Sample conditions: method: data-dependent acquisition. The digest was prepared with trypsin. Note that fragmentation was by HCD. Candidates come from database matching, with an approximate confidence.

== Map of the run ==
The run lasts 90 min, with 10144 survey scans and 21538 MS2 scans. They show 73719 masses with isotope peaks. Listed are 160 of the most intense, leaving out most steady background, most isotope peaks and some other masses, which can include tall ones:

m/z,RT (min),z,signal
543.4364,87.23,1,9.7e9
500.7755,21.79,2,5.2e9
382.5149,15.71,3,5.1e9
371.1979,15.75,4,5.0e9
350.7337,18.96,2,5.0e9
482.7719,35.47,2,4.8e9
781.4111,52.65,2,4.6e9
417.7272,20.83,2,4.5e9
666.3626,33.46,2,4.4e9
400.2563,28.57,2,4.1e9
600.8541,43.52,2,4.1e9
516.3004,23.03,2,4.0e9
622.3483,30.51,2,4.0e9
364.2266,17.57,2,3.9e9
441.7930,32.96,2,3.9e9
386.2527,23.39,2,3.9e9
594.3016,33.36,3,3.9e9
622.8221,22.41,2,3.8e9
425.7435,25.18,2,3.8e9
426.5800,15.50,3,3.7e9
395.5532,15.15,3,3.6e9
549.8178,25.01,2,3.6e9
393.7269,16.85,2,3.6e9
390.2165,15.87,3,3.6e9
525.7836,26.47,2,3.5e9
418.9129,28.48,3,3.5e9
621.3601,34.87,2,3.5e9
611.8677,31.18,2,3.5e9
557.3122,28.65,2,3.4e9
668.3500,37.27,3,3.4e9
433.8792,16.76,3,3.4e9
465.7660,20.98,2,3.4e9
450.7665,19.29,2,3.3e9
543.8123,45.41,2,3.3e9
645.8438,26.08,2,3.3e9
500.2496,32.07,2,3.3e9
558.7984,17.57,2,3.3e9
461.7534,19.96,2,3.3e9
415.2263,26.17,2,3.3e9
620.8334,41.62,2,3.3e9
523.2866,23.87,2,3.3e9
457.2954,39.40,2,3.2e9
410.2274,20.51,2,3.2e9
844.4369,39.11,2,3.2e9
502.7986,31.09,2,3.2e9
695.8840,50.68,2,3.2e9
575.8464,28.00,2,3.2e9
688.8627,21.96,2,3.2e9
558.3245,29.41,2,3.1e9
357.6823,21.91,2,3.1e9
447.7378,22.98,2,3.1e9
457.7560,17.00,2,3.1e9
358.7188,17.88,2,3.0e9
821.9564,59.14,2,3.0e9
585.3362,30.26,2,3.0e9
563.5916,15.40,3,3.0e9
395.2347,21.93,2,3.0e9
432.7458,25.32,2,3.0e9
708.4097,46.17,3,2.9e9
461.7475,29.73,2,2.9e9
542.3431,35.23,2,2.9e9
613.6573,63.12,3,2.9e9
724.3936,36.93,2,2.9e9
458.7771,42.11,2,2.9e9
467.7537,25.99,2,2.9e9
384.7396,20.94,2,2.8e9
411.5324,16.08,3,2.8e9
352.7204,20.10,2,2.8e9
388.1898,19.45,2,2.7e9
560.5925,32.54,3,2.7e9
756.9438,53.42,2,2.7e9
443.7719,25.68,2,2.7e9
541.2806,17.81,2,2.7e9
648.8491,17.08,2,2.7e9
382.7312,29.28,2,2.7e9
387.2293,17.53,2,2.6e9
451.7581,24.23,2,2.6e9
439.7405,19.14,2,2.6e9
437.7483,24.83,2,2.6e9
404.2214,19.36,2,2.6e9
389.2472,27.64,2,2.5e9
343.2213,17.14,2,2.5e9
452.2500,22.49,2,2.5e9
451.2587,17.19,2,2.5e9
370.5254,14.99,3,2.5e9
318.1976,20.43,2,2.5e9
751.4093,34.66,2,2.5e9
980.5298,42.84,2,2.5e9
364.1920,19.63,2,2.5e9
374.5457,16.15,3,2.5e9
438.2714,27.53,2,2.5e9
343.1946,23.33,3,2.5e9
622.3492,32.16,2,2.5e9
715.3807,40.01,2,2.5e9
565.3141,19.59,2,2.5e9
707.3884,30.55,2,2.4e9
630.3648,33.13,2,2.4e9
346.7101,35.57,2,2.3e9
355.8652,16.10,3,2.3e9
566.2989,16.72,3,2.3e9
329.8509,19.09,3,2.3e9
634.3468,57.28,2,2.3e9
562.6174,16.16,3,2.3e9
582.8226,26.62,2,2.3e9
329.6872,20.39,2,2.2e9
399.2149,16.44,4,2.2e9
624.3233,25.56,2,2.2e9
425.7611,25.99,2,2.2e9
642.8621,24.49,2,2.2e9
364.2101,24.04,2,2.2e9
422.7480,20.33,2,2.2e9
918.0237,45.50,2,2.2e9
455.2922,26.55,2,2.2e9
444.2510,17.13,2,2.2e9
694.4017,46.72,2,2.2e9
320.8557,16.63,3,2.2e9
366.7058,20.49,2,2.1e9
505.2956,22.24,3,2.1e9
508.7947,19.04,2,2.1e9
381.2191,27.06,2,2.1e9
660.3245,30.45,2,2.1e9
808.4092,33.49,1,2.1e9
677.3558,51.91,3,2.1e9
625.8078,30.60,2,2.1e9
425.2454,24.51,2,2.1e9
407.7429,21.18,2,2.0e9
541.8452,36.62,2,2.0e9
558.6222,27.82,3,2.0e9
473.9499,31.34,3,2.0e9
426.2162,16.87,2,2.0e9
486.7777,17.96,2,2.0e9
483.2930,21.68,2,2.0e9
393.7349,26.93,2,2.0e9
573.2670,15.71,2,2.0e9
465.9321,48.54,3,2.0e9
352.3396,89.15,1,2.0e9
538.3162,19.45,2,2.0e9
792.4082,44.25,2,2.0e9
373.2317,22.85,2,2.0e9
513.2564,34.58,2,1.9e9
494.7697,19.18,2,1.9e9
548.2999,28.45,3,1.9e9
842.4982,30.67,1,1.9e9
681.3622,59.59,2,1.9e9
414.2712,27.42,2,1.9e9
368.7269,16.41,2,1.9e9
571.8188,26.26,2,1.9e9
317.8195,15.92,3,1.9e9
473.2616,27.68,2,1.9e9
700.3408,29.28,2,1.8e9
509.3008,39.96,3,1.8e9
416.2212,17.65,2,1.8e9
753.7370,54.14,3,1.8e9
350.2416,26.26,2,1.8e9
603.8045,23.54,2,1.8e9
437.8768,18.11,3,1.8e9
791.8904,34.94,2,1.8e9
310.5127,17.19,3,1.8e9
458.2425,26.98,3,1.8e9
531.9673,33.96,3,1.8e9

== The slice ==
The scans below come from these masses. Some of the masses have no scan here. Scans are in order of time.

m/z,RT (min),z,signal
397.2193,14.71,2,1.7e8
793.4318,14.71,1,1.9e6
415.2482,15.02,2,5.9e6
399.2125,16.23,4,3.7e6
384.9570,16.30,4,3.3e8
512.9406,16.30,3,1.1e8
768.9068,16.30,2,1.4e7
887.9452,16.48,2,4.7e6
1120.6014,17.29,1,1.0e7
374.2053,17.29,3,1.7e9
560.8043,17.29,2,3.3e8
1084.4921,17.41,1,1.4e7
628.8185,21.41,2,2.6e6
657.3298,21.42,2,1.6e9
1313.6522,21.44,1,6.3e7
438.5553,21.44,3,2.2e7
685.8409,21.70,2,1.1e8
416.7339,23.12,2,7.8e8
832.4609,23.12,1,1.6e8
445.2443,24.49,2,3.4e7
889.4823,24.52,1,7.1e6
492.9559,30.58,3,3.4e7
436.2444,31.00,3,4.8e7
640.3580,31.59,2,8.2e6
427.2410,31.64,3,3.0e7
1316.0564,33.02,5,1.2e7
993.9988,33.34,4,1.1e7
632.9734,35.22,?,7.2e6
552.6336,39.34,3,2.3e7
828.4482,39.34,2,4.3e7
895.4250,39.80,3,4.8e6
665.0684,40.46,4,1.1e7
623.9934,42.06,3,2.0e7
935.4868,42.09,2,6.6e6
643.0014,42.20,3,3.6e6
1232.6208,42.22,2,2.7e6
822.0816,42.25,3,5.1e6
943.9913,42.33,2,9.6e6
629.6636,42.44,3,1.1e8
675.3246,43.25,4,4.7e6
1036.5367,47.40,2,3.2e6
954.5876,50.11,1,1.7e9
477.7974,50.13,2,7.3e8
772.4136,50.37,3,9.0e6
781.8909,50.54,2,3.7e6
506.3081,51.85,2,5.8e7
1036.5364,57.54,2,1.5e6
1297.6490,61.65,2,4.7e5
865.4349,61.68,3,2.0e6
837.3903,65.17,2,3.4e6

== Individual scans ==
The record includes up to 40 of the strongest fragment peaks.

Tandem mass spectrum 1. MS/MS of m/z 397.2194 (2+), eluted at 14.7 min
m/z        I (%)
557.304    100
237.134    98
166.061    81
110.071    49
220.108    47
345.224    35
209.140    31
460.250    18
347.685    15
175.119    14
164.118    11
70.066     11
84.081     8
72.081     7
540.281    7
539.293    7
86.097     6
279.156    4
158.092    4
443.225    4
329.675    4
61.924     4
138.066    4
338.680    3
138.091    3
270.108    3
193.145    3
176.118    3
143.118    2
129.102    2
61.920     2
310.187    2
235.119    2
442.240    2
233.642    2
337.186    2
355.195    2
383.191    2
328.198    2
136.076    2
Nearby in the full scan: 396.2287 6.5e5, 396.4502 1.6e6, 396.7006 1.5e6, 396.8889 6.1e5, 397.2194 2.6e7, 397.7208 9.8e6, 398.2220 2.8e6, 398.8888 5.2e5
Leading candidate: VHPN(+0.98)GIR
P(correct): 0.99
Peak annotations:
imm. P: 70.066
imm. V: 72.081
imm. L/I: 86.097
imm. H: 110.071
y1-NH3+: 158.092
y1+: 175.119
a2+: 209.140
int. HP: 235.119
b2+: 237.134
int. PN(+0.98)G: 270.108
y5++: 279.156
y3-NH3+: 328.198
y3+: 345.224
y6++: 347.685
int. PN(+0.98)GI: 383.191
y4-H2O+: 442.240
y4-NH3+: 443.225
y4+: 460.250
y5-NH3+: 540.281
y5+: 557.304

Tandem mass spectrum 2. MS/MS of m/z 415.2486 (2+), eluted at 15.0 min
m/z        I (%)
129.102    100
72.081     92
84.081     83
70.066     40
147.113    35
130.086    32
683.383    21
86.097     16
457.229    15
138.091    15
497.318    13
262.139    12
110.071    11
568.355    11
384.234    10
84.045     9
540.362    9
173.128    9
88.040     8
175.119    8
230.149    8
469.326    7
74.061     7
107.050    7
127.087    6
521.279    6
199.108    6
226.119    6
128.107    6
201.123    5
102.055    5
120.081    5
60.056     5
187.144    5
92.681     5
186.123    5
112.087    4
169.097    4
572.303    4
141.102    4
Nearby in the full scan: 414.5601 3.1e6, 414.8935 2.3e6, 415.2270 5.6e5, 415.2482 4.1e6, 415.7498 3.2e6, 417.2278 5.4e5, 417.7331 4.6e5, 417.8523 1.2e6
Leading candidate: (+57.02)-RVALADK
P(correct): 0.55
Peak annotations:
imm. V: 72.081
imm. K-NH3: 84.081
imm. L/I: 86.097
imm. D: 88.040
imm. R-NH3: 112.087
y1-H2O+: 129.102
y1-NH3+: 130.086
y1+: 147.113
y2+: 262.139
b3+: 384.234
a4+: 469.326
b4+: 497.318
a5+: 540.362
b5+: 568.355
b6+: 683.383

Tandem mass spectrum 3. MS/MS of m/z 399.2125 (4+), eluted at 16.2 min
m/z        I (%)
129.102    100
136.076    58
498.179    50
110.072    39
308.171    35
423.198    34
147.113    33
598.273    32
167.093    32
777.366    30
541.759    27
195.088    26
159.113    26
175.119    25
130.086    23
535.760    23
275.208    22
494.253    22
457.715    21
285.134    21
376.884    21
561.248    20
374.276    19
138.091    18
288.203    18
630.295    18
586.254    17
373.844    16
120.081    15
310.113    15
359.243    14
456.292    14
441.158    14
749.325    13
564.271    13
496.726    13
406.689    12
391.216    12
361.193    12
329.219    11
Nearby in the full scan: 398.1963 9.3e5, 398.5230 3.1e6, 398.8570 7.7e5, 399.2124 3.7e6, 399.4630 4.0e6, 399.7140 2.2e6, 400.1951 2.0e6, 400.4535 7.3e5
Leading candidate: (+57.02)-LHDYYKDEVVKK
P(correct): 0.45
Close rivals: LH(+57.02)DYYKDEVVKK - 0.30
Peak annotations (first sequence):
imm. H: 110.072
y1-H2O+: 129.102
y1-NH3+: 130.086
imm. Y: 136.076
y1+: 147.113
y2+: 275.208
b2+: 308.171
y3+: 374.276
y9+++: 391.216
b3+: 423.198
b7++: 496.726
b8++: 561.248
b5+: 749.325

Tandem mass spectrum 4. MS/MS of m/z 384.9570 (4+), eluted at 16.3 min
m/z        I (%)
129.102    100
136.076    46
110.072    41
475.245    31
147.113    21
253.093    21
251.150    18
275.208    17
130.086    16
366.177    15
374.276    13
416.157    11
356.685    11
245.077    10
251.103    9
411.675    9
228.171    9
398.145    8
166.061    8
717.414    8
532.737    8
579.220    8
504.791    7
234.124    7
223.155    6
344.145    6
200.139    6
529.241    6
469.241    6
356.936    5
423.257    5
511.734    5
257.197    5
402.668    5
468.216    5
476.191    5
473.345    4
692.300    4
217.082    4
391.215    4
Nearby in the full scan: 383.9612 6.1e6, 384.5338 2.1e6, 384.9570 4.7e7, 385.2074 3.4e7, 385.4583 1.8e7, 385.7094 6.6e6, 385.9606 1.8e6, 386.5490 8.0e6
Leading candidate: LHDYYKDEVVKK
P(correct): 0.99
Peak annotations:
imm. H: 110.072
y1-H2O+: 129.102
y1-NH3+: 130.086
imm. Y: 136.076
y1+: 147.113
int. DE-CO: 217.082
a2+: 223.155
int. VK: 228.171
int. DE: 245.077
b2+: 251.150
int. HD: 253.093
y2-H2O+: 257.197
y2+: 275.208
int. DEV: 344.145
y11++++: 356.685
y11++++ iso1: 356.936
b3+: 366.177
y3+: 374.276
y9+++: 391.215
int. HDY: 416.157
y7++: 423.257
b7++: 468.216
y4+: 473.345
y11+++: 475.245
y8++: 504.791
b4+: 529.241
b8++: 532.737
int. HDYY: 579.220
b5+: 692.300
y6+: 717.414

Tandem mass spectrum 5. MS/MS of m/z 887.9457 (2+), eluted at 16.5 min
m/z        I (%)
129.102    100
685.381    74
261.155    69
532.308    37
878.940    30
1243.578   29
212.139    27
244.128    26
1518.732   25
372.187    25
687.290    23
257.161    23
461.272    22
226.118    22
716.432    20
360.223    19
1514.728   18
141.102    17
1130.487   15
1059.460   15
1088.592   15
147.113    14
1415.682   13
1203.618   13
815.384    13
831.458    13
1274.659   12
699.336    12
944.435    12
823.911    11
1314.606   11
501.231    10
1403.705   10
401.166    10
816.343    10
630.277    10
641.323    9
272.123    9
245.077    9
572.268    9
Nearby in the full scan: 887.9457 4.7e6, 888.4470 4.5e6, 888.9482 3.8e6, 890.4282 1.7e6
Leading candidate: (+57.02)-AKDEADEKDAIATVNK
P(correct): 0.85
Peak annotations:
y1-H2O+: 129.102
y1+: 147.113
y2-NH3+: 244.128
int. DE: 245.077
b2+: 257.161
y2+: 261.155
y3+: 360.223
b3+: 372.187
y4+: 461.272
b4+: 501.231
y5+: 532.308
b5+: 572.268
b6+: 687.290
b13-H2O++: 699.336
y7+: 716.432
b7+: 816.343
y15++: 823.911
y8+: 831.458
precursor-H2O++: 878.940
b8+: 944.435
b9+: 1059.460
y10+: 1088.592
b10+: 1130.487
y11+: 1203.618
b11+: 1243.578
y12+: 1274.659
b12+: 1314.606
y13+: 1403.705
b13+: 1415.682
b14+: 1514.728
y14+: 1518.732

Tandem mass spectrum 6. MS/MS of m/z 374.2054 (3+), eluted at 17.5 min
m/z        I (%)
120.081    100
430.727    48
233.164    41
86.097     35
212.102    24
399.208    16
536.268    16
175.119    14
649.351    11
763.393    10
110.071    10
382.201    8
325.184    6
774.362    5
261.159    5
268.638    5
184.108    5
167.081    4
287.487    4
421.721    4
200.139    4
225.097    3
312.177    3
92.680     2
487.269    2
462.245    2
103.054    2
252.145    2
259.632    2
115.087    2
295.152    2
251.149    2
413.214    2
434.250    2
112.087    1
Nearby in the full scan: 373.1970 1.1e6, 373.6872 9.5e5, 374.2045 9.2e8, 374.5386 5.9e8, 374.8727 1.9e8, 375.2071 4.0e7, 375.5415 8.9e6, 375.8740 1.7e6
Leading candidate: FLPNLHSHR
P(correct): 0.99
Peak annotations:
imm. L/I: 86.097
imm. H: 110.071
imm. R-NH3: 112.087
imm. F: 120.081
y1+: 175.119
int. PN-CO: 184.108
int. PN: 212.102
int. HS: 225.097
a2+: 233.164
int. LH: 251.149
y4-H2O++: 259.632
b2+: 261.159
y4++: 268.638
y7+++: 287.487
y2-NH3+: 295.152
y2+: 312.177
y8+++: 325.184
y6++: 382.201
y3+: 399.208
y7-H2O++: 421.721
y7++: 430.727
int. PNLH: 462.245
y8++: 487.269
y4+: 536.268
y5+: 649.351
y6+: 763.393

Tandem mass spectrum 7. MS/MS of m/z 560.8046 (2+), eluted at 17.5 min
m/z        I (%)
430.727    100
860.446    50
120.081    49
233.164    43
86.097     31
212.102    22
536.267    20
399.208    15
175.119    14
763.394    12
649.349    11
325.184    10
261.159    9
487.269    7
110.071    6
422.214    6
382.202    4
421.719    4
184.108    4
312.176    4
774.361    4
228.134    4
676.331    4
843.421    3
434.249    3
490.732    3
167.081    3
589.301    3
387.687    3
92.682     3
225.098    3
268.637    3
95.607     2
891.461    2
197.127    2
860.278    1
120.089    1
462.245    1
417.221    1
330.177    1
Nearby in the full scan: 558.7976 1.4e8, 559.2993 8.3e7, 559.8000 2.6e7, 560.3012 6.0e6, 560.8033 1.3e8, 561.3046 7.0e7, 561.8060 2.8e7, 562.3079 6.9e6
Same neutral mass as scan 6, in a different charge state and at about the same time. Recurring here: that scan's y3+, y4+, y4++, y5+, y6+, y6++, y7++ and y8++.
Leading candidate: FLPNLHSHR
P(correct): 0.99
Peak annotations:
imm. L/I: 86.097
imm. H: 110.071
imm. F: 120.081
y1+: 175.119
int. PN-CO: 184.108
int. PN: 212.102
int. HS: 225.098
int. NL: 228.134
a2+: 233.164
b2+: 261.159
y4++: 268.637
y2+: 312.176
int. LPN: 325.184
y6++: 382.202
y3+: 399.208
y7-H2O++: 421.719
y7-NH3++: 422.214
y7++: 430.727
int. PNLH: 462.245
y8++: 487.269
y4+: 536.267
y5+: 649.349
y6+: 763.394
y7-NH3+: 843.421
y7+: 860.446

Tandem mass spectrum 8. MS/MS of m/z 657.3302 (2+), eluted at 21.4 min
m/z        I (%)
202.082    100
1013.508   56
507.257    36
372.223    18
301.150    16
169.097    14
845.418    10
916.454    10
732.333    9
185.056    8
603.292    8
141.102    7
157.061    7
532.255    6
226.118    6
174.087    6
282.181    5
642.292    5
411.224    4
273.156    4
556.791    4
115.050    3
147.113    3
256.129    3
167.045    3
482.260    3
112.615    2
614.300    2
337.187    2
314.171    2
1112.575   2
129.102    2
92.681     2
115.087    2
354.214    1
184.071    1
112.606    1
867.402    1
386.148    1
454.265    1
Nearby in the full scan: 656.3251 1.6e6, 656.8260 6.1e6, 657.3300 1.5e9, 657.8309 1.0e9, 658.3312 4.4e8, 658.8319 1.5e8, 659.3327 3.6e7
Leading candidate: SNVPALEAC(+57.02)PQK
P(correct): 0.99
Peak annotations:
y1-H2O+: 129.102
int. PA-CO: 141.102
y1+: 147.113
int. PA: 169.097
a2+: 174.087
b2-H2O+: 184.071
b2-NH3+: 185.056
b2+: 202.082
int. PQ: 226.118
a3+: 273.156
int. PAL: 282.181
b3+: 301.150
int. ALE: 314.171
y3-H2O+: 354.214
y3+: 372.223
int. C(+57.02)PQ: 386.148
int. PALE: 411.224
int. PALEA: 482.260
y9++: 507.257
y4+: 532.255
y10++: 556.791
y5+: 603.292
int. PALEAC(+57.02): 642.292
y6+: 732.333
y7+: 845.418
y8+: 916.454
y9+: 1013.508
y10+: 1112.575

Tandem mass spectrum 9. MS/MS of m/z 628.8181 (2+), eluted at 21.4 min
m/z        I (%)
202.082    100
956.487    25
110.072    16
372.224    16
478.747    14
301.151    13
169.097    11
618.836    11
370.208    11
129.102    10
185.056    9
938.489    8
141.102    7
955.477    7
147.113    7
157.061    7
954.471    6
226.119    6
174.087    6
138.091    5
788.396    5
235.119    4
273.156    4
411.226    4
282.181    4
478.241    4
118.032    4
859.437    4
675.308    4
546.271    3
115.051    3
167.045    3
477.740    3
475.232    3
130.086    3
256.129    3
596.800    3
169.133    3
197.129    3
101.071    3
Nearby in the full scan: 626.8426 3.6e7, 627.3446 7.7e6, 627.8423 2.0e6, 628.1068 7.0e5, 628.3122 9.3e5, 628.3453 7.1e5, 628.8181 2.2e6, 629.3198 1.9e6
Against scan 8, the neutral mass is about 57.02 Da lighter. Shared peaks include scan 8's b2+, b3+, y1+ and y3+. Moved by the same mass: that scan's y4+ to 475.232, y5+ to 546.271, y6+ to 675.308, y7+ to 788.396, y8+ to 859.437.
Leading candidate: SNVPALEACPQK
P(correct): 0.99
Peak annotations:
imm. Q: 101.071
y1-H2O+: 129.102
y1-NH3+: 130.086
int. PA-CO: 141.102
y1+: 147.113
int. PA: 169.097
int. VP-CO: 169.133
a2+: 174.087
b2-NH3+: 185.056
int. VP: 197.129
b2+: 202.082
int. PQ: 226.119
a3+: 273.156
int. PAL: 282.181
b3+: 301.151
y3+: 372.224
int. PALE: 411.226
y4+: 475.232
y9++: 478.747
y5+: 546.271
y6+: 675.308
y7+: 788.396
y8+: 859.437
y9+: 956.487

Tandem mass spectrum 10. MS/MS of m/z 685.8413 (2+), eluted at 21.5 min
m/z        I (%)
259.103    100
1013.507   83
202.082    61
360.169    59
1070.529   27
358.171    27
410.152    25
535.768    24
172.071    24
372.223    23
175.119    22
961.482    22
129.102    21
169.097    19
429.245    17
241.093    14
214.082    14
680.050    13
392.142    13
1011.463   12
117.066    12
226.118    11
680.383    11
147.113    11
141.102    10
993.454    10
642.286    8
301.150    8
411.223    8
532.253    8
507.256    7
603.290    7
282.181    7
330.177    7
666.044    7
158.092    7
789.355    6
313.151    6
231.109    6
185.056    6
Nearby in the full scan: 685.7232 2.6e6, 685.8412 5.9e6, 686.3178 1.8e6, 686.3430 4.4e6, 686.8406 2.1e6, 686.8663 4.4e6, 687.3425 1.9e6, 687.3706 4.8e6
Compared with scan 8, the neutral mass is about 57.02 Da heavier. The peaks in common include scan 8's y1+, y3+, y4+, y5+, y9+ and y9++. Moved by the same mass: that scan's b2+ to 259.103, b3+ to 358.171.
Leading candidate: (+57.02)-SNVPALEAC(+57.02)PQK
P(correct): 0.55
Close rivals: SNVPALE(+57.02)AC(+57.02)PQK - 0.35
Peak annotations (first sequence):
a1+: 117.066
y1-H2O+: 129.102
y1+: 147.113
a2+: 231.109
b2-H2O+: 241.093
b2+: 259.103
int. PAL: 282.181
a3+: 330.177
b3+: 358.171
y3+: 372.223
int. PALE: 411.223
y9++: 507.256
y4+: 532.253
y5+: 603.290
int. PALEAC(+57.02): 642.286
y9+: 1013.507

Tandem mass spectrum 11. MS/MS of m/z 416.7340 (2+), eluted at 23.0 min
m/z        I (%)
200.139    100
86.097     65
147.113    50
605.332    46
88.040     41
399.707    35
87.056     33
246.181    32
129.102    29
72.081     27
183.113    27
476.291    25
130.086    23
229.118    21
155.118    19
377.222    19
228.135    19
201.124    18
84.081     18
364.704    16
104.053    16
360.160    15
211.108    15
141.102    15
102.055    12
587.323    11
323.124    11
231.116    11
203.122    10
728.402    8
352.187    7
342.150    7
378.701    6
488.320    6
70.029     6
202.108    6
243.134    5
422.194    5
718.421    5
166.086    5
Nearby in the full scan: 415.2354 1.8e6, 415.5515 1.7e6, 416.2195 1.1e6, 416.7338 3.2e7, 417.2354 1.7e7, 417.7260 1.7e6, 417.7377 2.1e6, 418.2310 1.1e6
Leading candidate: NLEVMVK
P(correct): 0.99
Peak annotations:
imm. V: 72.081
imm. K-NH3: 84.081
imm. L/I: 86.097
a1+: 87.056
imm. E: 102.055
imm. M: 104.053
y1-H2O+: 129.102
y1-NH3+: 130.086
y1+: 147.113
a2+: 200.139
int. EV-CO: 201.124
int. VM-CO: 203.122
b2-NH3+: 211.108
b2+: 228.135
int. EV: 229.118
int. VM: 231.116
int. LE: 243.134
y2+: 246.181
int. EVM-H2O: 342.150
int. EVM: 360.160
y3+: 377.222
y4+: 476.291
y5-H2O+: 587.323
y5+: 605.332
y6+: 718.421

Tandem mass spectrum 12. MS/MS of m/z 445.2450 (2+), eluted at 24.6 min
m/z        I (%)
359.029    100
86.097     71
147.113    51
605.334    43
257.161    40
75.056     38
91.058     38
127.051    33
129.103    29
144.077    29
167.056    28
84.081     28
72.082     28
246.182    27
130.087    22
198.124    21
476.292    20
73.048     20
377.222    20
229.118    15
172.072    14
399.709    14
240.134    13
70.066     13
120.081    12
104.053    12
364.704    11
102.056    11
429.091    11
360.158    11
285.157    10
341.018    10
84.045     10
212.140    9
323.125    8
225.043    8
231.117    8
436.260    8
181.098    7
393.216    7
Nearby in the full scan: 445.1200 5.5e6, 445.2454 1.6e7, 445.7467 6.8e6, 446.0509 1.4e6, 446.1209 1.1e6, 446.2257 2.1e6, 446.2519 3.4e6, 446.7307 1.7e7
Against scan 11, this peptide measures about 57.02 Da heavier. Shared peaks include that scan's y1+, y2+, y3+, y4+ and y5+. Shifted by that mass: that scan's b2+ to 285.157.
Leading candidate: (+57.02)-NLEVMVK
P(correct): 0.90
Peak annotations:
imm. V: 72.082
imm. E-H2O: 84.045
imm. K-NH3: 84.081
imm. L/I: 86.097
imm. E: 102.056
imm. M: 104.053
y1-H2O+: 129.103
y1-NH3+: 130.087
a1+: 144.077
y1+: 147.113
b1+: 172.072
int. EV: 229.118
int. VM: 231.117
y2+: 246.182
a2+: 257.161
b2+: 285.157
int. EVM: 360.158
y3+: 377.222
y4+: 476.292
y5+: 605.334

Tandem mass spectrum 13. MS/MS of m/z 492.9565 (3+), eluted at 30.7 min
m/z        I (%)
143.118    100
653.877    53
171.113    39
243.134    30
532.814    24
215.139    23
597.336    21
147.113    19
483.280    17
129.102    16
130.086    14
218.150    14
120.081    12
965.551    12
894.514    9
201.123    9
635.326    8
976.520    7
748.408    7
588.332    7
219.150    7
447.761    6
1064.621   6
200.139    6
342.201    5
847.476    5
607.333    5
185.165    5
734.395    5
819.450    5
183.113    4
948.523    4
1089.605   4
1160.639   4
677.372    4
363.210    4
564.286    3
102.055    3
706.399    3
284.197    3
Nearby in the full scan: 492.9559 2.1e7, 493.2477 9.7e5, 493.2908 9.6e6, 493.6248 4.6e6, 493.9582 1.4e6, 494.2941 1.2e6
Leading candidate: AVLEVAGVH(+57.02)NVLAK
P(correct): 0.65
Peak annotations:
imm. E: 102.055
y1-H2O+: 129.102
y1-NH3+: 130.086
a2+: 143.118
y1+: 147.113
b2+: 171.113
y2-H2O+: 200.139
y2-NH3+: 201.123
int. LE-CO: 215.139
y2+: 218.150
int. LE: 243.134
b3+: 284.197
int. VLE: 342.201
y8++: 447.761
y9++: 483.280
y10++: 532.814
y11-H2O++: 588.332
y11++: 597.336
y12++: 653.877
y8+: 894.514
y9-NH3+: 948.523
y9+: 965.551
y10+: 1064.621

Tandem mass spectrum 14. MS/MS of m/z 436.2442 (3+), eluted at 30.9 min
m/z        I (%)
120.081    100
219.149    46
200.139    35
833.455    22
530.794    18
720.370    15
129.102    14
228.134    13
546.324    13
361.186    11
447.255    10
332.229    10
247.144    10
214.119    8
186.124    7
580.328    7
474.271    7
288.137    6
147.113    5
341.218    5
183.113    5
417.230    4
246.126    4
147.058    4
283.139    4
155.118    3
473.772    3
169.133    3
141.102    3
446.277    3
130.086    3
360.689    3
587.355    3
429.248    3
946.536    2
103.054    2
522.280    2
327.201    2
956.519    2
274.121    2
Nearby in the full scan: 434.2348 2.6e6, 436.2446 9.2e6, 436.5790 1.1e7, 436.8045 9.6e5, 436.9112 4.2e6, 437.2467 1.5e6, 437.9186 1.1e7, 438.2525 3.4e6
Leading candidate: unidentified

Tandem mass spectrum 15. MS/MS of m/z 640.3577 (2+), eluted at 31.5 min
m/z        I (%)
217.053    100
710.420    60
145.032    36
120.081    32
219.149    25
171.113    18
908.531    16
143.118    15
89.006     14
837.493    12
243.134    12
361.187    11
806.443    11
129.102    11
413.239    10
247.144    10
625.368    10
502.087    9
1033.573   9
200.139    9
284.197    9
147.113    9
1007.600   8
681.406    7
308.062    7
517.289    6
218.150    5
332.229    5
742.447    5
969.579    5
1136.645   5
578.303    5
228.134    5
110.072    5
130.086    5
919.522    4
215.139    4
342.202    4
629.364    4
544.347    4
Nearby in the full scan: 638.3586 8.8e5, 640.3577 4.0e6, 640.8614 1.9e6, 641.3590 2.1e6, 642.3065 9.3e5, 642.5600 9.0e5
Leading candidate: FVNILM(+15.99)VDGKK
P(correct): 0.99
Peak annotations:
imm. F: 120.081
y1-H2O+: 129.102
y1-NH3+: 130.086
y1+: 147.113
a2+: 219.149
b2+: 247.144
y3+: 332.229
b3+: 361.187
y9++: 517.289
y6-CH4SO+: 629.364
y7-CH4SO+: 742.447
y7+: 806.443
y8+: 919.522
y9-CH4SO+: 969.579
y9+: 1033.573

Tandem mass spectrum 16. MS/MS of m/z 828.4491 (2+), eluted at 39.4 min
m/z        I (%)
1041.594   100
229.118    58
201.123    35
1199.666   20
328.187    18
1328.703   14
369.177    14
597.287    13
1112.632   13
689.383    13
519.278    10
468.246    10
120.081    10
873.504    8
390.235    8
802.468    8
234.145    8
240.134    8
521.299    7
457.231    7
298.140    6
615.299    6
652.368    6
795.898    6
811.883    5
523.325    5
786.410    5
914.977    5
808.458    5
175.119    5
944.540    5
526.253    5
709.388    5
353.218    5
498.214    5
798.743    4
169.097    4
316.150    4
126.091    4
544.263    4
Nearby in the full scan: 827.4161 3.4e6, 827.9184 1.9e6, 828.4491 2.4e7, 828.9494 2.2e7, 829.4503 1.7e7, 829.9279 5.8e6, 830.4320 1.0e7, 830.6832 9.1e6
Leading candidate: DLVESAPAALK(+42.01)EGVSK
P(correct): 0.90
Peak annotations:
imm. K(ac)-NH3: 126.091
int. AP: 169.097
a2+: 201.123
b2+: 229.118
y2+: 234.145
int. APA: 240.134
int. VES-H2O: 298.140
int. VES: 316.150
b3+: 328.187
int. PAAL: 353.218
y4+: 390.235
b4+: 457.231
y5+: 519.278
y10++: 521.299
int. PAALK(+42.01): 523.325
b5-H2O+: 526.253
b5+: 544.263
b6-H2O+: 597.287
b6+: 615.299
int. PAALK(+42.01)E: 652.368
y6+: 689.383
y7+: 802.468
y8+: 873.504
y9+: 944.540
y10+: 1041.594
y11+: 1112.632
y12+: 1199.666
y13+: 1328.703

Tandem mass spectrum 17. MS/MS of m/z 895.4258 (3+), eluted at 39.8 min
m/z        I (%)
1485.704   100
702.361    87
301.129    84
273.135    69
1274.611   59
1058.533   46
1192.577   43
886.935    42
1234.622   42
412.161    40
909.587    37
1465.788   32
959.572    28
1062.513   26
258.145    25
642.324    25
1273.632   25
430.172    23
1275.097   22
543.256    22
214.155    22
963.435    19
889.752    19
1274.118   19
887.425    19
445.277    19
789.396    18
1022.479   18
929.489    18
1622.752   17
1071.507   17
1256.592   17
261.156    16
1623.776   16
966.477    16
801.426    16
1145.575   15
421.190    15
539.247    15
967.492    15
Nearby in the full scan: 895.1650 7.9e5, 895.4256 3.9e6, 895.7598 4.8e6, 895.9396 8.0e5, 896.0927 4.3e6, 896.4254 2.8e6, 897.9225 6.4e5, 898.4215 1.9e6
Leading candidate: unknown

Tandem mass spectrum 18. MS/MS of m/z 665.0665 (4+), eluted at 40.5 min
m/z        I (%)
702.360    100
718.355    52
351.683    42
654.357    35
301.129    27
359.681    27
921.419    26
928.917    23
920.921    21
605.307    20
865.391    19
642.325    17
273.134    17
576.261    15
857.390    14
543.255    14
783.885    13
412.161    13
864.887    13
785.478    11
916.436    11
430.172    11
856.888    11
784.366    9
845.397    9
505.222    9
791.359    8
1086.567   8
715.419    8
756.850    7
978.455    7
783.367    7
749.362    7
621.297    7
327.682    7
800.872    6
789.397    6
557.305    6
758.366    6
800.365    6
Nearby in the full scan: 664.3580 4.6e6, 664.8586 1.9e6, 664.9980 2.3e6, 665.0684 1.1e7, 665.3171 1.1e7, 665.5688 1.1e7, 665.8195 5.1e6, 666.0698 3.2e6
Leading candidate: HYEIVFM(+15.99)VHPDQSEQVPGMIER
P(correct): 0.98
Peak annotations:
a2+: 273.134
b2+: 301.129
y6++: 351.683
b3-H2O+: 412.161
b3+: 430.172
b4+: 543.255
y5+: 605.307
b5+: 642.325
y6+: 702.360
b12++: 756.850
b6+: 789.397
b13-H2O++: 791.359
b13++: 800.365
b13++ iso1: 800.872
b14++: 864.887
b14++ iso1: 865.391
b15++: 928.917
b16++: 978.455

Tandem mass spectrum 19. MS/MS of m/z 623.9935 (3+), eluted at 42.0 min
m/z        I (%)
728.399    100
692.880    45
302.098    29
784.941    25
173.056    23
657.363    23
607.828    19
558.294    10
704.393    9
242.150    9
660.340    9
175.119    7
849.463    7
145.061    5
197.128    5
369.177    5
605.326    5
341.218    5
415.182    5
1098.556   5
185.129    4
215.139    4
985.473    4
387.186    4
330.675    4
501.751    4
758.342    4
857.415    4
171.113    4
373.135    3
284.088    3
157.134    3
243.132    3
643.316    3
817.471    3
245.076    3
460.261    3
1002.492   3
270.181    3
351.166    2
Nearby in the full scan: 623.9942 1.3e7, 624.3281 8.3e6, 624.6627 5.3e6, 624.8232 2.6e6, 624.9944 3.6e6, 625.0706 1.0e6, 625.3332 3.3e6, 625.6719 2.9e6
Leading candidate: GDEIAAVVLQVDAERER
P(correct): 0.99
Peak annotations:
a2+: 145.061
int. IA-CO: 157.134
int. AV: 171.113
b2+: 173.056
y1+: 175.119
int. IA: 185.129
int. EI-CO: 215.139
int. LQ: 242.150
int. EI: 243.132
int. DE: 245.076
int. AVV: 270.181
b3-H2O+: 284.088
b3+: 302.098
y5++: 330.675
int. VLQ: 341.218
a4+: 387.186
b4+: 415.182
y3+: 460.261
y8++: 501.751
y9++: 558.294
y10++: 607.828
y5-NH3+: 643.316
y11++: 657.363
y5+: 660.340
y12++: 692.880
y13++: 728.399
y6-NH3+: 758.342
y14++: 784.941
y15++: 849.463
y7-NH3+: 857.415
y8-NH3+: 985.473
y8+: 1002.492
y9-NH3+: 1098.556

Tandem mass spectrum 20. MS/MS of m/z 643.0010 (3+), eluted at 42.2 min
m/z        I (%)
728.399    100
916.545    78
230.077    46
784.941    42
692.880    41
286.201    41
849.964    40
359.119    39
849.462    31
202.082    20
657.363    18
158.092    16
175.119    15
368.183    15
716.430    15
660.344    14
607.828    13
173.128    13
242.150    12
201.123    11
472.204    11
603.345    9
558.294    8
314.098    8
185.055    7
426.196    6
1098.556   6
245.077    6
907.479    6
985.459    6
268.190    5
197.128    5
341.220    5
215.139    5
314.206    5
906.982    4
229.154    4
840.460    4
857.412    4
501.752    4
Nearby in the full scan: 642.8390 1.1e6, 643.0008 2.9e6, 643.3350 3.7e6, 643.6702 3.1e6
Compared with scan 19, the neutral mass is about 57.02 Da heavier. Shared peaks include that scan's y8++, y9++, y10++, y11++, y12++, y13++, y14++ and y15++. Shifted by that mass: that scan's b2+ to 230.077, b3+ to 359.119, b4+ to 472.204.
Leading candidate: (+57.02)-GDEIAAVVLQVDAERER
P(correct): 0.80
Close rivals: GD(+57.02)EIAAVVLQVDAERER - 0.05
Peak annotations (first sequence):
y1-NH3+: 158.092
y1+: 175.119
a2+: 202.082
b2+: 230.077
int. LQ: 242.150
int. DE: 245.077
int. VLQ: 341.220
b3+: 359.119
b4+: 472.204
y8++: 501.752
y9++: 558.294
y10++: 607.828
y11++: 657.363
y5+: 660.344
y12++: 692.880
y13++: 728.399
y14++: 784.941
y15-H2O++: 840.460
y15++: 849.462
y15++ iso1: 849.964
y7-NH3+: 857.412
y16++: 906.982
y16++ iso1: 907.479
y9-NH3+: 1098.556

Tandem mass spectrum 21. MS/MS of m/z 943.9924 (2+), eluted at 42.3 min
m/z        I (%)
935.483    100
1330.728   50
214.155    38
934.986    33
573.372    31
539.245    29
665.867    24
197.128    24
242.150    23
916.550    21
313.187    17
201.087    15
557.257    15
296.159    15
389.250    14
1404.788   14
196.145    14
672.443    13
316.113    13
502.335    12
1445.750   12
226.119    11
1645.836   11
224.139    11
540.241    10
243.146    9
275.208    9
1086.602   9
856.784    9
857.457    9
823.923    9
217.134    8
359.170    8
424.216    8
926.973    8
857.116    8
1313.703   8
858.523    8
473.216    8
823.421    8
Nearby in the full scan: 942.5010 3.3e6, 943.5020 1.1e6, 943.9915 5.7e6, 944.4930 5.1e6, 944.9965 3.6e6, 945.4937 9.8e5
Leading candidate: QLAEDPFNNWVALNKK
P(correct): 0.99
Peak annotations:
int. AE: 201.087
a2+: 214.155
b2-H2O+: 224.139
b2+: 242.150
int. NK: 243.146
y2+: 275.208
b3-NH3+: 296.159
b3+: 313.187
int. AED: 316.113
int. PFN: 359.170
y3+: 389.250
b4-H2O+: 424.216
int. PFNN: 473.216
y4+: 502.335
b5-H2O+: 539.245
b5+: 557.257
y5+: 573.372
y11++: 665.867
y6+: 672.443
y14++: 823.421
y14++ iso1: 823.923
y7+: 858.523
precursor-H2O++: 934.986
precursor-NH3++: 935.483
y9+: 1086.602
y11-NH3+: 1313.703
y11+: 1330.728
y12+: 1445.750
y14+: 1645.836

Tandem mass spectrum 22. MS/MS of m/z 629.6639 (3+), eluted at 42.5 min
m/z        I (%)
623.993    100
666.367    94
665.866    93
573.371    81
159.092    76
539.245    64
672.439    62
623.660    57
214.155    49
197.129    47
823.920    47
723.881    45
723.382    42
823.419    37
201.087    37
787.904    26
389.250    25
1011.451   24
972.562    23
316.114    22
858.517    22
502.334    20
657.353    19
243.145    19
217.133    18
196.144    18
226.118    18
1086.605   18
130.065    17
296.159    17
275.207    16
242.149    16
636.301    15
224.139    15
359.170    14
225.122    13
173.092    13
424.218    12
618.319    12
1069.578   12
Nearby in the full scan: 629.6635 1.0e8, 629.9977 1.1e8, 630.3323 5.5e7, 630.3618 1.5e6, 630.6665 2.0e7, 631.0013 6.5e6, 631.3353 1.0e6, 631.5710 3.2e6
The same neutral mass as scan 21, in a different charge state and at about the same time. The peaks in common include scan 21's y3+, y4+, y5+, y6+, y7+, y9+, y11++ and y14++.
Leading candidate: QLAEDPFNNWVALNKK
P(correct): 0.99
Peak annotations:
imm. W: 159.092
int. AE-CO: 173.092
int. AE: 201.087
a2+: 214.155
b2-H2O+: 224.139
b2-NH3+: 225.122
b2+: 242.149
int. NK: 243.145
y2+: 275.207
b3-NH3+: 296.159
int. AED: 316.114
int. PFN: 359.170
y3+: 389.250
b4-H2O+: 424.218
y4+: 502.334
b5-H2O+: 539.245
y5+: 573.371
precursor-H2O+++: 623.660
precursor-NH3+++: 623.993
b6-H2O+: 636.301
y11-NH3++: 657.353
y11++: 665.866
y11++ iso1: 666.367
y6+: 672.439
y12++: 723.382
y12++ iso1: 723.881
y13++: 787.904
y14++: 823.419
y14++ iso1: 823.920
y7+: 858.517
y8+: 972.562
b9-H2O+: 1011.451
y9-NH3+: 1069.578
y9+: 1086.605

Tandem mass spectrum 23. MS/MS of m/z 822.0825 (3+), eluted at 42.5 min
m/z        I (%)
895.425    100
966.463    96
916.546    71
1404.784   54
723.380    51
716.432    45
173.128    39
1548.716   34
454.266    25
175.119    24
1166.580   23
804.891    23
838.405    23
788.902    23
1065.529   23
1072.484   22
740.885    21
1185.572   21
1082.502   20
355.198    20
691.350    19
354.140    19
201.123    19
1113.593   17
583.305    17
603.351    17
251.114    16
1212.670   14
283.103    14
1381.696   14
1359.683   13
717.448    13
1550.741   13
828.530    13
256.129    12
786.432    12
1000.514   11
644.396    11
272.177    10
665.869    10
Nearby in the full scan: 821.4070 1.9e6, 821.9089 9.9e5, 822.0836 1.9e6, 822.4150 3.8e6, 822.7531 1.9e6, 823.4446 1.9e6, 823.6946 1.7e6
Leading candidate: PSAVVEGGSSGSGLLTVAGDGSYQLR
P(correct): 0.99
Peak annotations:
int. TV-CO: 173.128
y1+: 175.119
int. TV: 201.123
b3+: 256.129
b4+: 355.198
b5+: 454.266
b6+: 583.305
y6+: 723.380
y16-NH3++: 788.902
y7+: 838.405
y8+: 895.425
y9+: 966.463
y10+: 1065.529
b13+: 1072.484
y11+: 1166.580
b14+: 1185.572
b16-H2O+: 1381.696

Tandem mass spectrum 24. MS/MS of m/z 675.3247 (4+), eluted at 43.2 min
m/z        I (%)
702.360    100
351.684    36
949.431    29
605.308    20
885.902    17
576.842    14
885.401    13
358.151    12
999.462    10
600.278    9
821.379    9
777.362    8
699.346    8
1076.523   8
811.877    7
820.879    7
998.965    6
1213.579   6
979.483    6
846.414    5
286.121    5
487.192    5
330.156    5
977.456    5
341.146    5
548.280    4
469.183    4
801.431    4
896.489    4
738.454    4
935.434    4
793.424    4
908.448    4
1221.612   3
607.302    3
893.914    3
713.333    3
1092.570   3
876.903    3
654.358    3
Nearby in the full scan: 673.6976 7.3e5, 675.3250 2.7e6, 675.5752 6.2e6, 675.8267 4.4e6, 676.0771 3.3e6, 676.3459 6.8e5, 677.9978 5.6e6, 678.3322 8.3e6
Against scan 18, this peptide measures about 41.03 Da heavier. The peaks in common include that scan's y5+, y6+ and y6++. Moved by the same mass, divided by the ion's charge: scan 18's b12++ to 777.362, b13++ to 820.879, b14++ to 885.401, b15++ to 949.431, b16++ to 998.965.
Leading candidate: H(+57.02)YEIVFMVHPDQSEQVPGMIER
P(correct): 0.65
Close rivals: (+57.02)-HYEIVFMVHPDQSEQVPGMIER - 0.05
Peak annotations (first sequence):
int. PGM: 286.121
a2+: 330.156
int. PDQ: 341.146
y6++: 351.684
b2+: 358.151
b3-H2O+: 469.183
b3+: 487.192
y4+: 548.280
b4+: 600.278
y5+: 605.308
b5+: 699.346
y6+: 702.360
b11++: 713.333
b12++: 777.362
y7+: 801.431
y14++: 811.877
b13++: 820.879
b13++ iso1: 821.379
b6+: 846.414
b14++: 885.401
b14++ iso1: 885.902
b15++: 949.431
b7+: 977.456
b16++: 998.965
b16++ iso1: 999.462
b8+: 1076.523
b9+: 1213.579

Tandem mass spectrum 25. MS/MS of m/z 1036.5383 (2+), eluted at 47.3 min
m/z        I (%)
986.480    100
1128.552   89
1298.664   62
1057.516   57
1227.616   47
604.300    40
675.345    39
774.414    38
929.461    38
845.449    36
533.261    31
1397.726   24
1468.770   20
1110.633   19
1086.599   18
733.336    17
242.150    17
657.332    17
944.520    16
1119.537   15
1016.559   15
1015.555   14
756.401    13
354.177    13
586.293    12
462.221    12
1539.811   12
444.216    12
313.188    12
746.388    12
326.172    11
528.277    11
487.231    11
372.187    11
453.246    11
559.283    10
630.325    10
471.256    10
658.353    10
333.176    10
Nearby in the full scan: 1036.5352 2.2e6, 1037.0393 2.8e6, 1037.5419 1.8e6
Leading candidate: FGVSAAAAVAVAAGPVEAAEE(+57.02)K
P(correct): 0.65
Peak annotations:
int. AAV: 242.150
int. AAAV: 313.188
int. PVE: 326.172
y2+: 333.176
y3+: 462.221
b7-H2O+: 586.293
b7+: 604.300
b8-H2O+: 657.332
b8+: 675.345
y6+: 733.336
b9-H2O+: 756.401
b9+: 774.414
b10+: 845.449
y8+: 929.461
b11+: 944.520
y9+: 986.480
b12+: 1015.555
b12+ iso1: 1016.559
y10+: 1057.516
b13+: 1086.599
y11+: 1128.552
y12+: 1227.616
y13+: 1298.664
y14+: 1397.726
b17+: 1468.770
b18+: 1539.811

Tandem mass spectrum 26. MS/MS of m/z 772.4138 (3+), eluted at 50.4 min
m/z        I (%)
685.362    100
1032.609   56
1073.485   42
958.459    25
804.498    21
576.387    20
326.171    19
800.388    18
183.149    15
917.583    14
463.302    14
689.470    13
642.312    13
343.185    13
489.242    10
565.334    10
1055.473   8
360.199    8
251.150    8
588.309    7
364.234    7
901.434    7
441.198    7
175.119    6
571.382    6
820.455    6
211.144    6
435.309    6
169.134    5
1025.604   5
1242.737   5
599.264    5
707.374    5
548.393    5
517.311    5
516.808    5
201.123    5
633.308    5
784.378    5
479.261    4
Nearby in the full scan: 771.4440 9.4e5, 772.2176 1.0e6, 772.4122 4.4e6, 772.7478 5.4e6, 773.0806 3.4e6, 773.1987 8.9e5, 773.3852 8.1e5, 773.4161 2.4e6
Leading candidate: VLLHLIDIDPIDGTDPVENAR
P(correct): 0.99
Peak annotations:
y1+: 175.119
int. PI-CO: 183.149
int. PI: 211.144
int. LH: 251.150
int. IDP: 326.171
y6++: 343.185
y3+: 360.199
int. LLH: 364.234
a4+: 435.309
int. DIDP: 441.198
b4+: 463.302
int. HLID: 479.261
y4+: 489.242
b9++: 516.808
b9++ iso1: 517.311
a5+: 548.393
b10++: 565.334
b5+: 576.387
y5+: 588.309
int. PIDGTD: 599.264
y12-H2O++: 633.308
y12++: 642.312
y6+: 685.362
b6+: 689.470
y7+: 800.388
b7+: 804.498
y8+: 901.434
b8+: 917.583
y9+: 958.459
b9+: 1032.609
y10-H2O+: 1055.473
y10+: 1073.485
b11+: 1242.737

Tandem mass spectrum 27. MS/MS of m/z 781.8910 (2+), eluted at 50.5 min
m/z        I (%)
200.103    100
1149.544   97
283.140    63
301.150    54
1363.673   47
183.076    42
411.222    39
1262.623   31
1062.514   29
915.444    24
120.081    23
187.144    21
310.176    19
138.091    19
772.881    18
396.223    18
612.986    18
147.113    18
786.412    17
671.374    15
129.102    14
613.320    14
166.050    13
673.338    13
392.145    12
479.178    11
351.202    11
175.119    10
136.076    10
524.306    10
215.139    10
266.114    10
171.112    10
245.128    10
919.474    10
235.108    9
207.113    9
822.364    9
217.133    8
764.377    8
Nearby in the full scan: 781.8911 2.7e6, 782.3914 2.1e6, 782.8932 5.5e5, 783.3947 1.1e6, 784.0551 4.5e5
Leading candidate: AQTISFEDFITYK
P(correct): 0.99
Peak annotations:
imm. F: 120.081
y1-H2O+: 129.102
imm. Y: 136.076
y1+: 147.113
b2-NH3+: 183.076
int. TI-CO: 187.144
b2+: 200.103
int. SF-CO: 207.113
int. TI: 215.139
int. SF: 235.108
b3-H2O+: 283.140
b3+: 301.150
y2+: 310.176
int. FED: 392.145
b4-H2O+: 396.223
y3+: 411.222
int. SFED: 479.178
y4+: 524.306
y5+: 671.374
y11-H2O++: 673.338
precursor-H2O++: 772.881
y7+: 915.444
y8+: 1062.514
y9+: 1149.544
y10+: 1262.623
y11+: 1363.673

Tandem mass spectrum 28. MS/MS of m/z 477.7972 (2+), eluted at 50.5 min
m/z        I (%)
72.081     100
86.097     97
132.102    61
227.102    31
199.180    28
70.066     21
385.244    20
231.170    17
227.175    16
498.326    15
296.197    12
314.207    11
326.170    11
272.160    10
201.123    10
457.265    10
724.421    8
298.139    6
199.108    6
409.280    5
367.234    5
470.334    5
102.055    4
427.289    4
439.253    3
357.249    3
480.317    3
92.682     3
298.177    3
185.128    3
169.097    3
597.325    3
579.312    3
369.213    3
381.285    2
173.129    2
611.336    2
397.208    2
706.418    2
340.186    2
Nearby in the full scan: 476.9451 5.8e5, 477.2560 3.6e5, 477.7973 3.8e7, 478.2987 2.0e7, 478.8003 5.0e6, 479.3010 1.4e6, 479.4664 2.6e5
Leading candidate: IISLAPEVL
P(correct): 0.99
Peak annotations:
imm. P: 70.066
imm. V: 72.081
imm. L/I: 86.097
imm. E: 102.055
y1+: 132.102
int. AP: 169.097
int. IS-CO: 173.129
int. LA: 185.128
int. PE-CO: 199.108
a2+: 199.180
int. IS: 201.123
int. PE: 227.102
b2+: 227.175
y2+: 231.170
int. SLA: 272.160
b3-H2O+: 296.197
int. APE: 298.139
b3+: 314.207
int. PEV: 326.170
int. SLAP: 369.213
int. ISLA: 385.244
int. APEV: 397.208
b4-H2O+: 409.280
b4+: 427.289
y4-H2O+: 439.253
y4+: 457.265
a5+: 470.334
b5-H2O+: 480.317
b5+: 498.326
b7-H2O+: 706.418
b7+: 724.421

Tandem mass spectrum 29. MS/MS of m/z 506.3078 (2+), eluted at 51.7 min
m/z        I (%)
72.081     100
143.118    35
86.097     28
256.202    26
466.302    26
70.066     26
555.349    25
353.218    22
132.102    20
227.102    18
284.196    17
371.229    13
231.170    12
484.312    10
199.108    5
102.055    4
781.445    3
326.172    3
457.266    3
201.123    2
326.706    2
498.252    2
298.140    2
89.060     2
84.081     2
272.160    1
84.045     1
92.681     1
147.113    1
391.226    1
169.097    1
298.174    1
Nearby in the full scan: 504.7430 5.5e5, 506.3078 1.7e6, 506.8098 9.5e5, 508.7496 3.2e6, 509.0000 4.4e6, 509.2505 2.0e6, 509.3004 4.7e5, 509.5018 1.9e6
Against scan 28, the neutral mass is about 57.02 Da heavier. The peaks in common include that scan's y1+, y2+ and y4+. Moved by the same mass: that scan's b2+ to 284.196, b3+ to 371.229, b4+ to 484.312, b5+ to 555.349, b7+ to 781.445.
Leading candidate: (+57.02)-IISLAPEVL
P(correct): 0.70
Peak annotations:
imm. P: 70.066
imm. V: 72.081
imm. E-H2O: 84.045
imm. L/I: 86.097
imm. E: 102.055
y1+: 132.102
a1+: 143.118
int. AP: 169.097
int. PE-CO: 199.108
int. IS: 201.123
int. PE: 227.102
y2+: 231.170
a2+: 256.202
int. SLA: 272.160
b2+: 284.196
int. APE: 298.140
int. PEV: 326.172
b3-H2O+: 353.218
b3+: 371.229
y4+: 457.266
b4-H2O+: 466.302
b4+: 484.312
b5+: 555.349
b7+: 781.445

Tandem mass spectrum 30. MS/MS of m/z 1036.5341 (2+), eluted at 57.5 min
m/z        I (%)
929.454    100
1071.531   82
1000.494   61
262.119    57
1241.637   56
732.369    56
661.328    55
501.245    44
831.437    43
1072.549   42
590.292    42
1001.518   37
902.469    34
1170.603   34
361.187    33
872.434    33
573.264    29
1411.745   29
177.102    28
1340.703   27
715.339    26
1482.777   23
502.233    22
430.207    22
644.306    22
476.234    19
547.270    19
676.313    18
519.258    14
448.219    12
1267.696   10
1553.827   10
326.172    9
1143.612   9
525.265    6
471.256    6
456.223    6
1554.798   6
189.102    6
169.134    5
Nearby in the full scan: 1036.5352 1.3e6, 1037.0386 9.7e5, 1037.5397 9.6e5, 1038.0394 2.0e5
Leading candidate: (+57.02)-FGVSAAAAVAVAAGPVEAAEEK
P(correct): 0.65
Peak annotations:
a1+: 177.102
b2+: 262.119
int. PVE: 326.172
b3+: 361.187
b4-H2O+: 430.207
b4+: 448.219
y4+: 476.234
b5-H2O+: 501.245
b5+: 519.258
y5+: 547.270
b6+: 590.292
b7+: 661.328
y6+: 676.313
b8+: 732.369
b9+: 831.437
y8+: 872.434
b10+: 902.469
y9+: 929.454
y10+: 1000.494
y11+: 1071.531
b13+: 1143.612
y12+: 1170.603
y13+: 1241.637
y14+: 1340.703
y15+: 1411.745
y16+: 1482.777
y17+: 1553.827

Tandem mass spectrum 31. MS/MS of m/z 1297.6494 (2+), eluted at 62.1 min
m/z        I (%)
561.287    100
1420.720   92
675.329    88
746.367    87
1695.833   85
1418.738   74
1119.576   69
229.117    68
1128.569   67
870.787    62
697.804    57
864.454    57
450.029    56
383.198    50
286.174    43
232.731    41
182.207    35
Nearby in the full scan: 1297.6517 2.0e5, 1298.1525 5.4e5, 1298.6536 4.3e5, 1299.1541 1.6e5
Leading candidate: LDIATGETVEFAEVLM(+15.99)IANGEEVK
P(correct): 0.90
Peak annotations:
b2+: 229.117
int. IAT: 286.174
y5+: 561.287
y6+: 675.329
y7+: 746.367
y10+: 1119.576
y13+: 1418.738

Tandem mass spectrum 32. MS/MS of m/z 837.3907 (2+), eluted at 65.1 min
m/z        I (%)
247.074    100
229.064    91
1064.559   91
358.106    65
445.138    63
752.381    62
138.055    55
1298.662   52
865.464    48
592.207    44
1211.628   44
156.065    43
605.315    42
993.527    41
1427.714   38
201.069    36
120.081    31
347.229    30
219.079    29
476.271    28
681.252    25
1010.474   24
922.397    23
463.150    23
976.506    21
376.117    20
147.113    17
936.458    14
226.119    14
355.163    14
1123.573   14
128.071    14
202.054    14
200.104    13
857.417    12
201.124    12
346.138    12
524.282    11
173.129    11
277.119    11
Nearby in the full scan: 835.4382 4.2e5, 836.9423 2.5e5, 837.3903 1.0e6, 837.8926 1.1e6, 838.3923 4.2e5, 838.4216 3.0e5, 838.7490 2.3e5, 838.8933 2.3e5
Leading candidate: MN(+0.98)ESFAQLFEESLK
P(correct): 0.75
Peak annotations:
imm. F: 120.081
y1+: 147.113
int. SL-CO: 173.129
int. AQ: 200.104
int. SL: 201.124
a2+: 219.079
b2-H2O+: 229.064
b2+: 247.074
int. FE: 277.119
y3+: 347.229
b3-H2O+: 358.106
b3+: 376.117
b4-H2O+: 445.138
b4+: 463.150
y4+: 476.271
b5-H2O+: 592.207
y5+: 605.315
b6+: 681.252
y6+: 752.381
y7+: 865.464
b8+: 922.397
y8-NH3+: 976.506
y8+: 993.527
y9+: 1064.559
y10+: 1211.628
y11+: 1298.662
y12+: 1427.714

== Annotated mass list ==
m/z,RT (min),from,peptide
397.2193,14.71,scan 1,VHPN(+0.98)GIR
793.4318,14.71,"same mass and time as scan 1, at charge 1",VHPN(+0.98)GIR
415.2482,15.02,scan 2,(+57.02)-RVALADK (uncertain)
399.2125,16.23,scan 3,(+57.02)-LHDYYKDEVVKK (only a guess)
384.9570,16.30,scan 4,LHDYYKDEVVKK
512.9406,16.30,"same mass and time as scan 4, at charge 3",LHDYYKDEVVKK
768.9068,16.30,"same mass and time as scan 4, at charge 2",LHDYYKDEVVKK
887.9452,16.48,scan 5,(+57.02)-AKDEADEKDAIATVNK
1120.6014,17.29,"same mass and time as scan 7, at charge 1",FLPNLHSHR
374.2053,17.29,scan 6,FLPNLHSHR
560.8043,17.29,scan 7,FLPNLHSHR
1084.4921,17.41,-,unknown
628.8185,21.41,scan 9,SNVPALEACPQK
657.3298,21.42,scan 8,SNVPALEAC(+57.02)PQK
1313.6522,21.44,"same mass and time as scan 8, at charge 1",SNVPALEAC(+57.02)PQK
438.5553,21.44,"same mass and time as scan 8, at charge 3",SNVPALEAC(+57.02)PQK
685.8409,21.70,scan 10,(+57.02)-SNVPALEAC(+57.02)PQK (site uncertain)
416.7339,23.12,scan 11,NLEVMVK
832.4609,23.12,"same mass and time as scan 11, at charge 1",NLEVMVK
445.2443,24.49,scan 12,(+57.02)-NLEVMVK
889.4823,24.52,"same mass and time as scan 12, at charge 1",(+57.02)-NLEVMVK
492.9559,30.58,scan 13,AVLEVAGVH(+57.02)NVLAK (uncertain)
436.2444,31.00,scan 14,unknown
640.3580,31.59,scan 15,FVNILM(+15.99)VDGKK
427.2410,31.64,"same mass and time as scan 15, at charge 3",FVNILM(+15.99)VDGKK
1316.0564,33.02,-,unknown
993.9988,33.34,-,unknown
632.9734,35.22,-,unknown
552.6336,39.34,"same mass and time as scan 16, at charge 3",DLVESAPAALK(+42.01)EGVSK
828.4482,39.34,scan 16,DLVESAPAALK(+42.01)EGVSK
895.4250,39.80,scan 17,unknown
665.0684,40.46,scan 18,HYEIVFM(+15.99)VHPDQSEQVPGMIER
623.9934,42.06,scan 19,GDEIAAVVLQVDAERER
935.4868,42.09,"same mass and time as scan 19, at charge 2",GDEIAAVVLQVDAERER
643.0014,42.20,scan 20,(+57.02)-GDEIAAVVLQVDAERER (site uncertain)
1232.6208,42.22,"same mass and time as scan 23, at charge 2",PSAVVEGGSSGSGLLTVAGDGSYQLR
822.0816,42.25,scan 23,PSAVVEGGSSGSGLLTVAGDGSYQLR
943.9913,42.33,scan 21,QLAEDPFNNWVALNKK
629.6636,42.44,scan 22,QLAEDPFNNWVALNKK
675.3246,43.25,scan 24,H(+57.02)YEIVFMVHPDQSEQVPGMIER (uncertain)
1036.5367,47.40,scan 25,FGVSAAAAVAVAAGPVEAAEE(+57.02)K (uncertain)
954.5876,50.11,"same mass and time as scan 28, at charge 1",IISLAPEVL
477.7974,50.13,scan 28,IISLAPEVL
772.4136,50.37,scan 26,VLLHLIDIDPIDGTDPVENAR
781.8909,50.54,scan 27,AQTISFEDFITYK
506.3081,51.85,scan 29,(+57.02)-IISLAPEVL (uncertain)
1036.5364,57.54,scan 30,(+57.02)-FGVSAAAAVAVAAGPVEAAEEK (uncertain)
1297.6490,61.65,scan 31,LDIATGETVEFAEVLM(+15.99)IANGEEVK
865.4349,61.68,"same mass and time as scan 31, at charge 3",LDIATGETVEFAEVLM(+15.99)IANGEEVK
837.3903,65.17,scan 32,MN(+0.98)ESFAQLFEESLK (uncertain)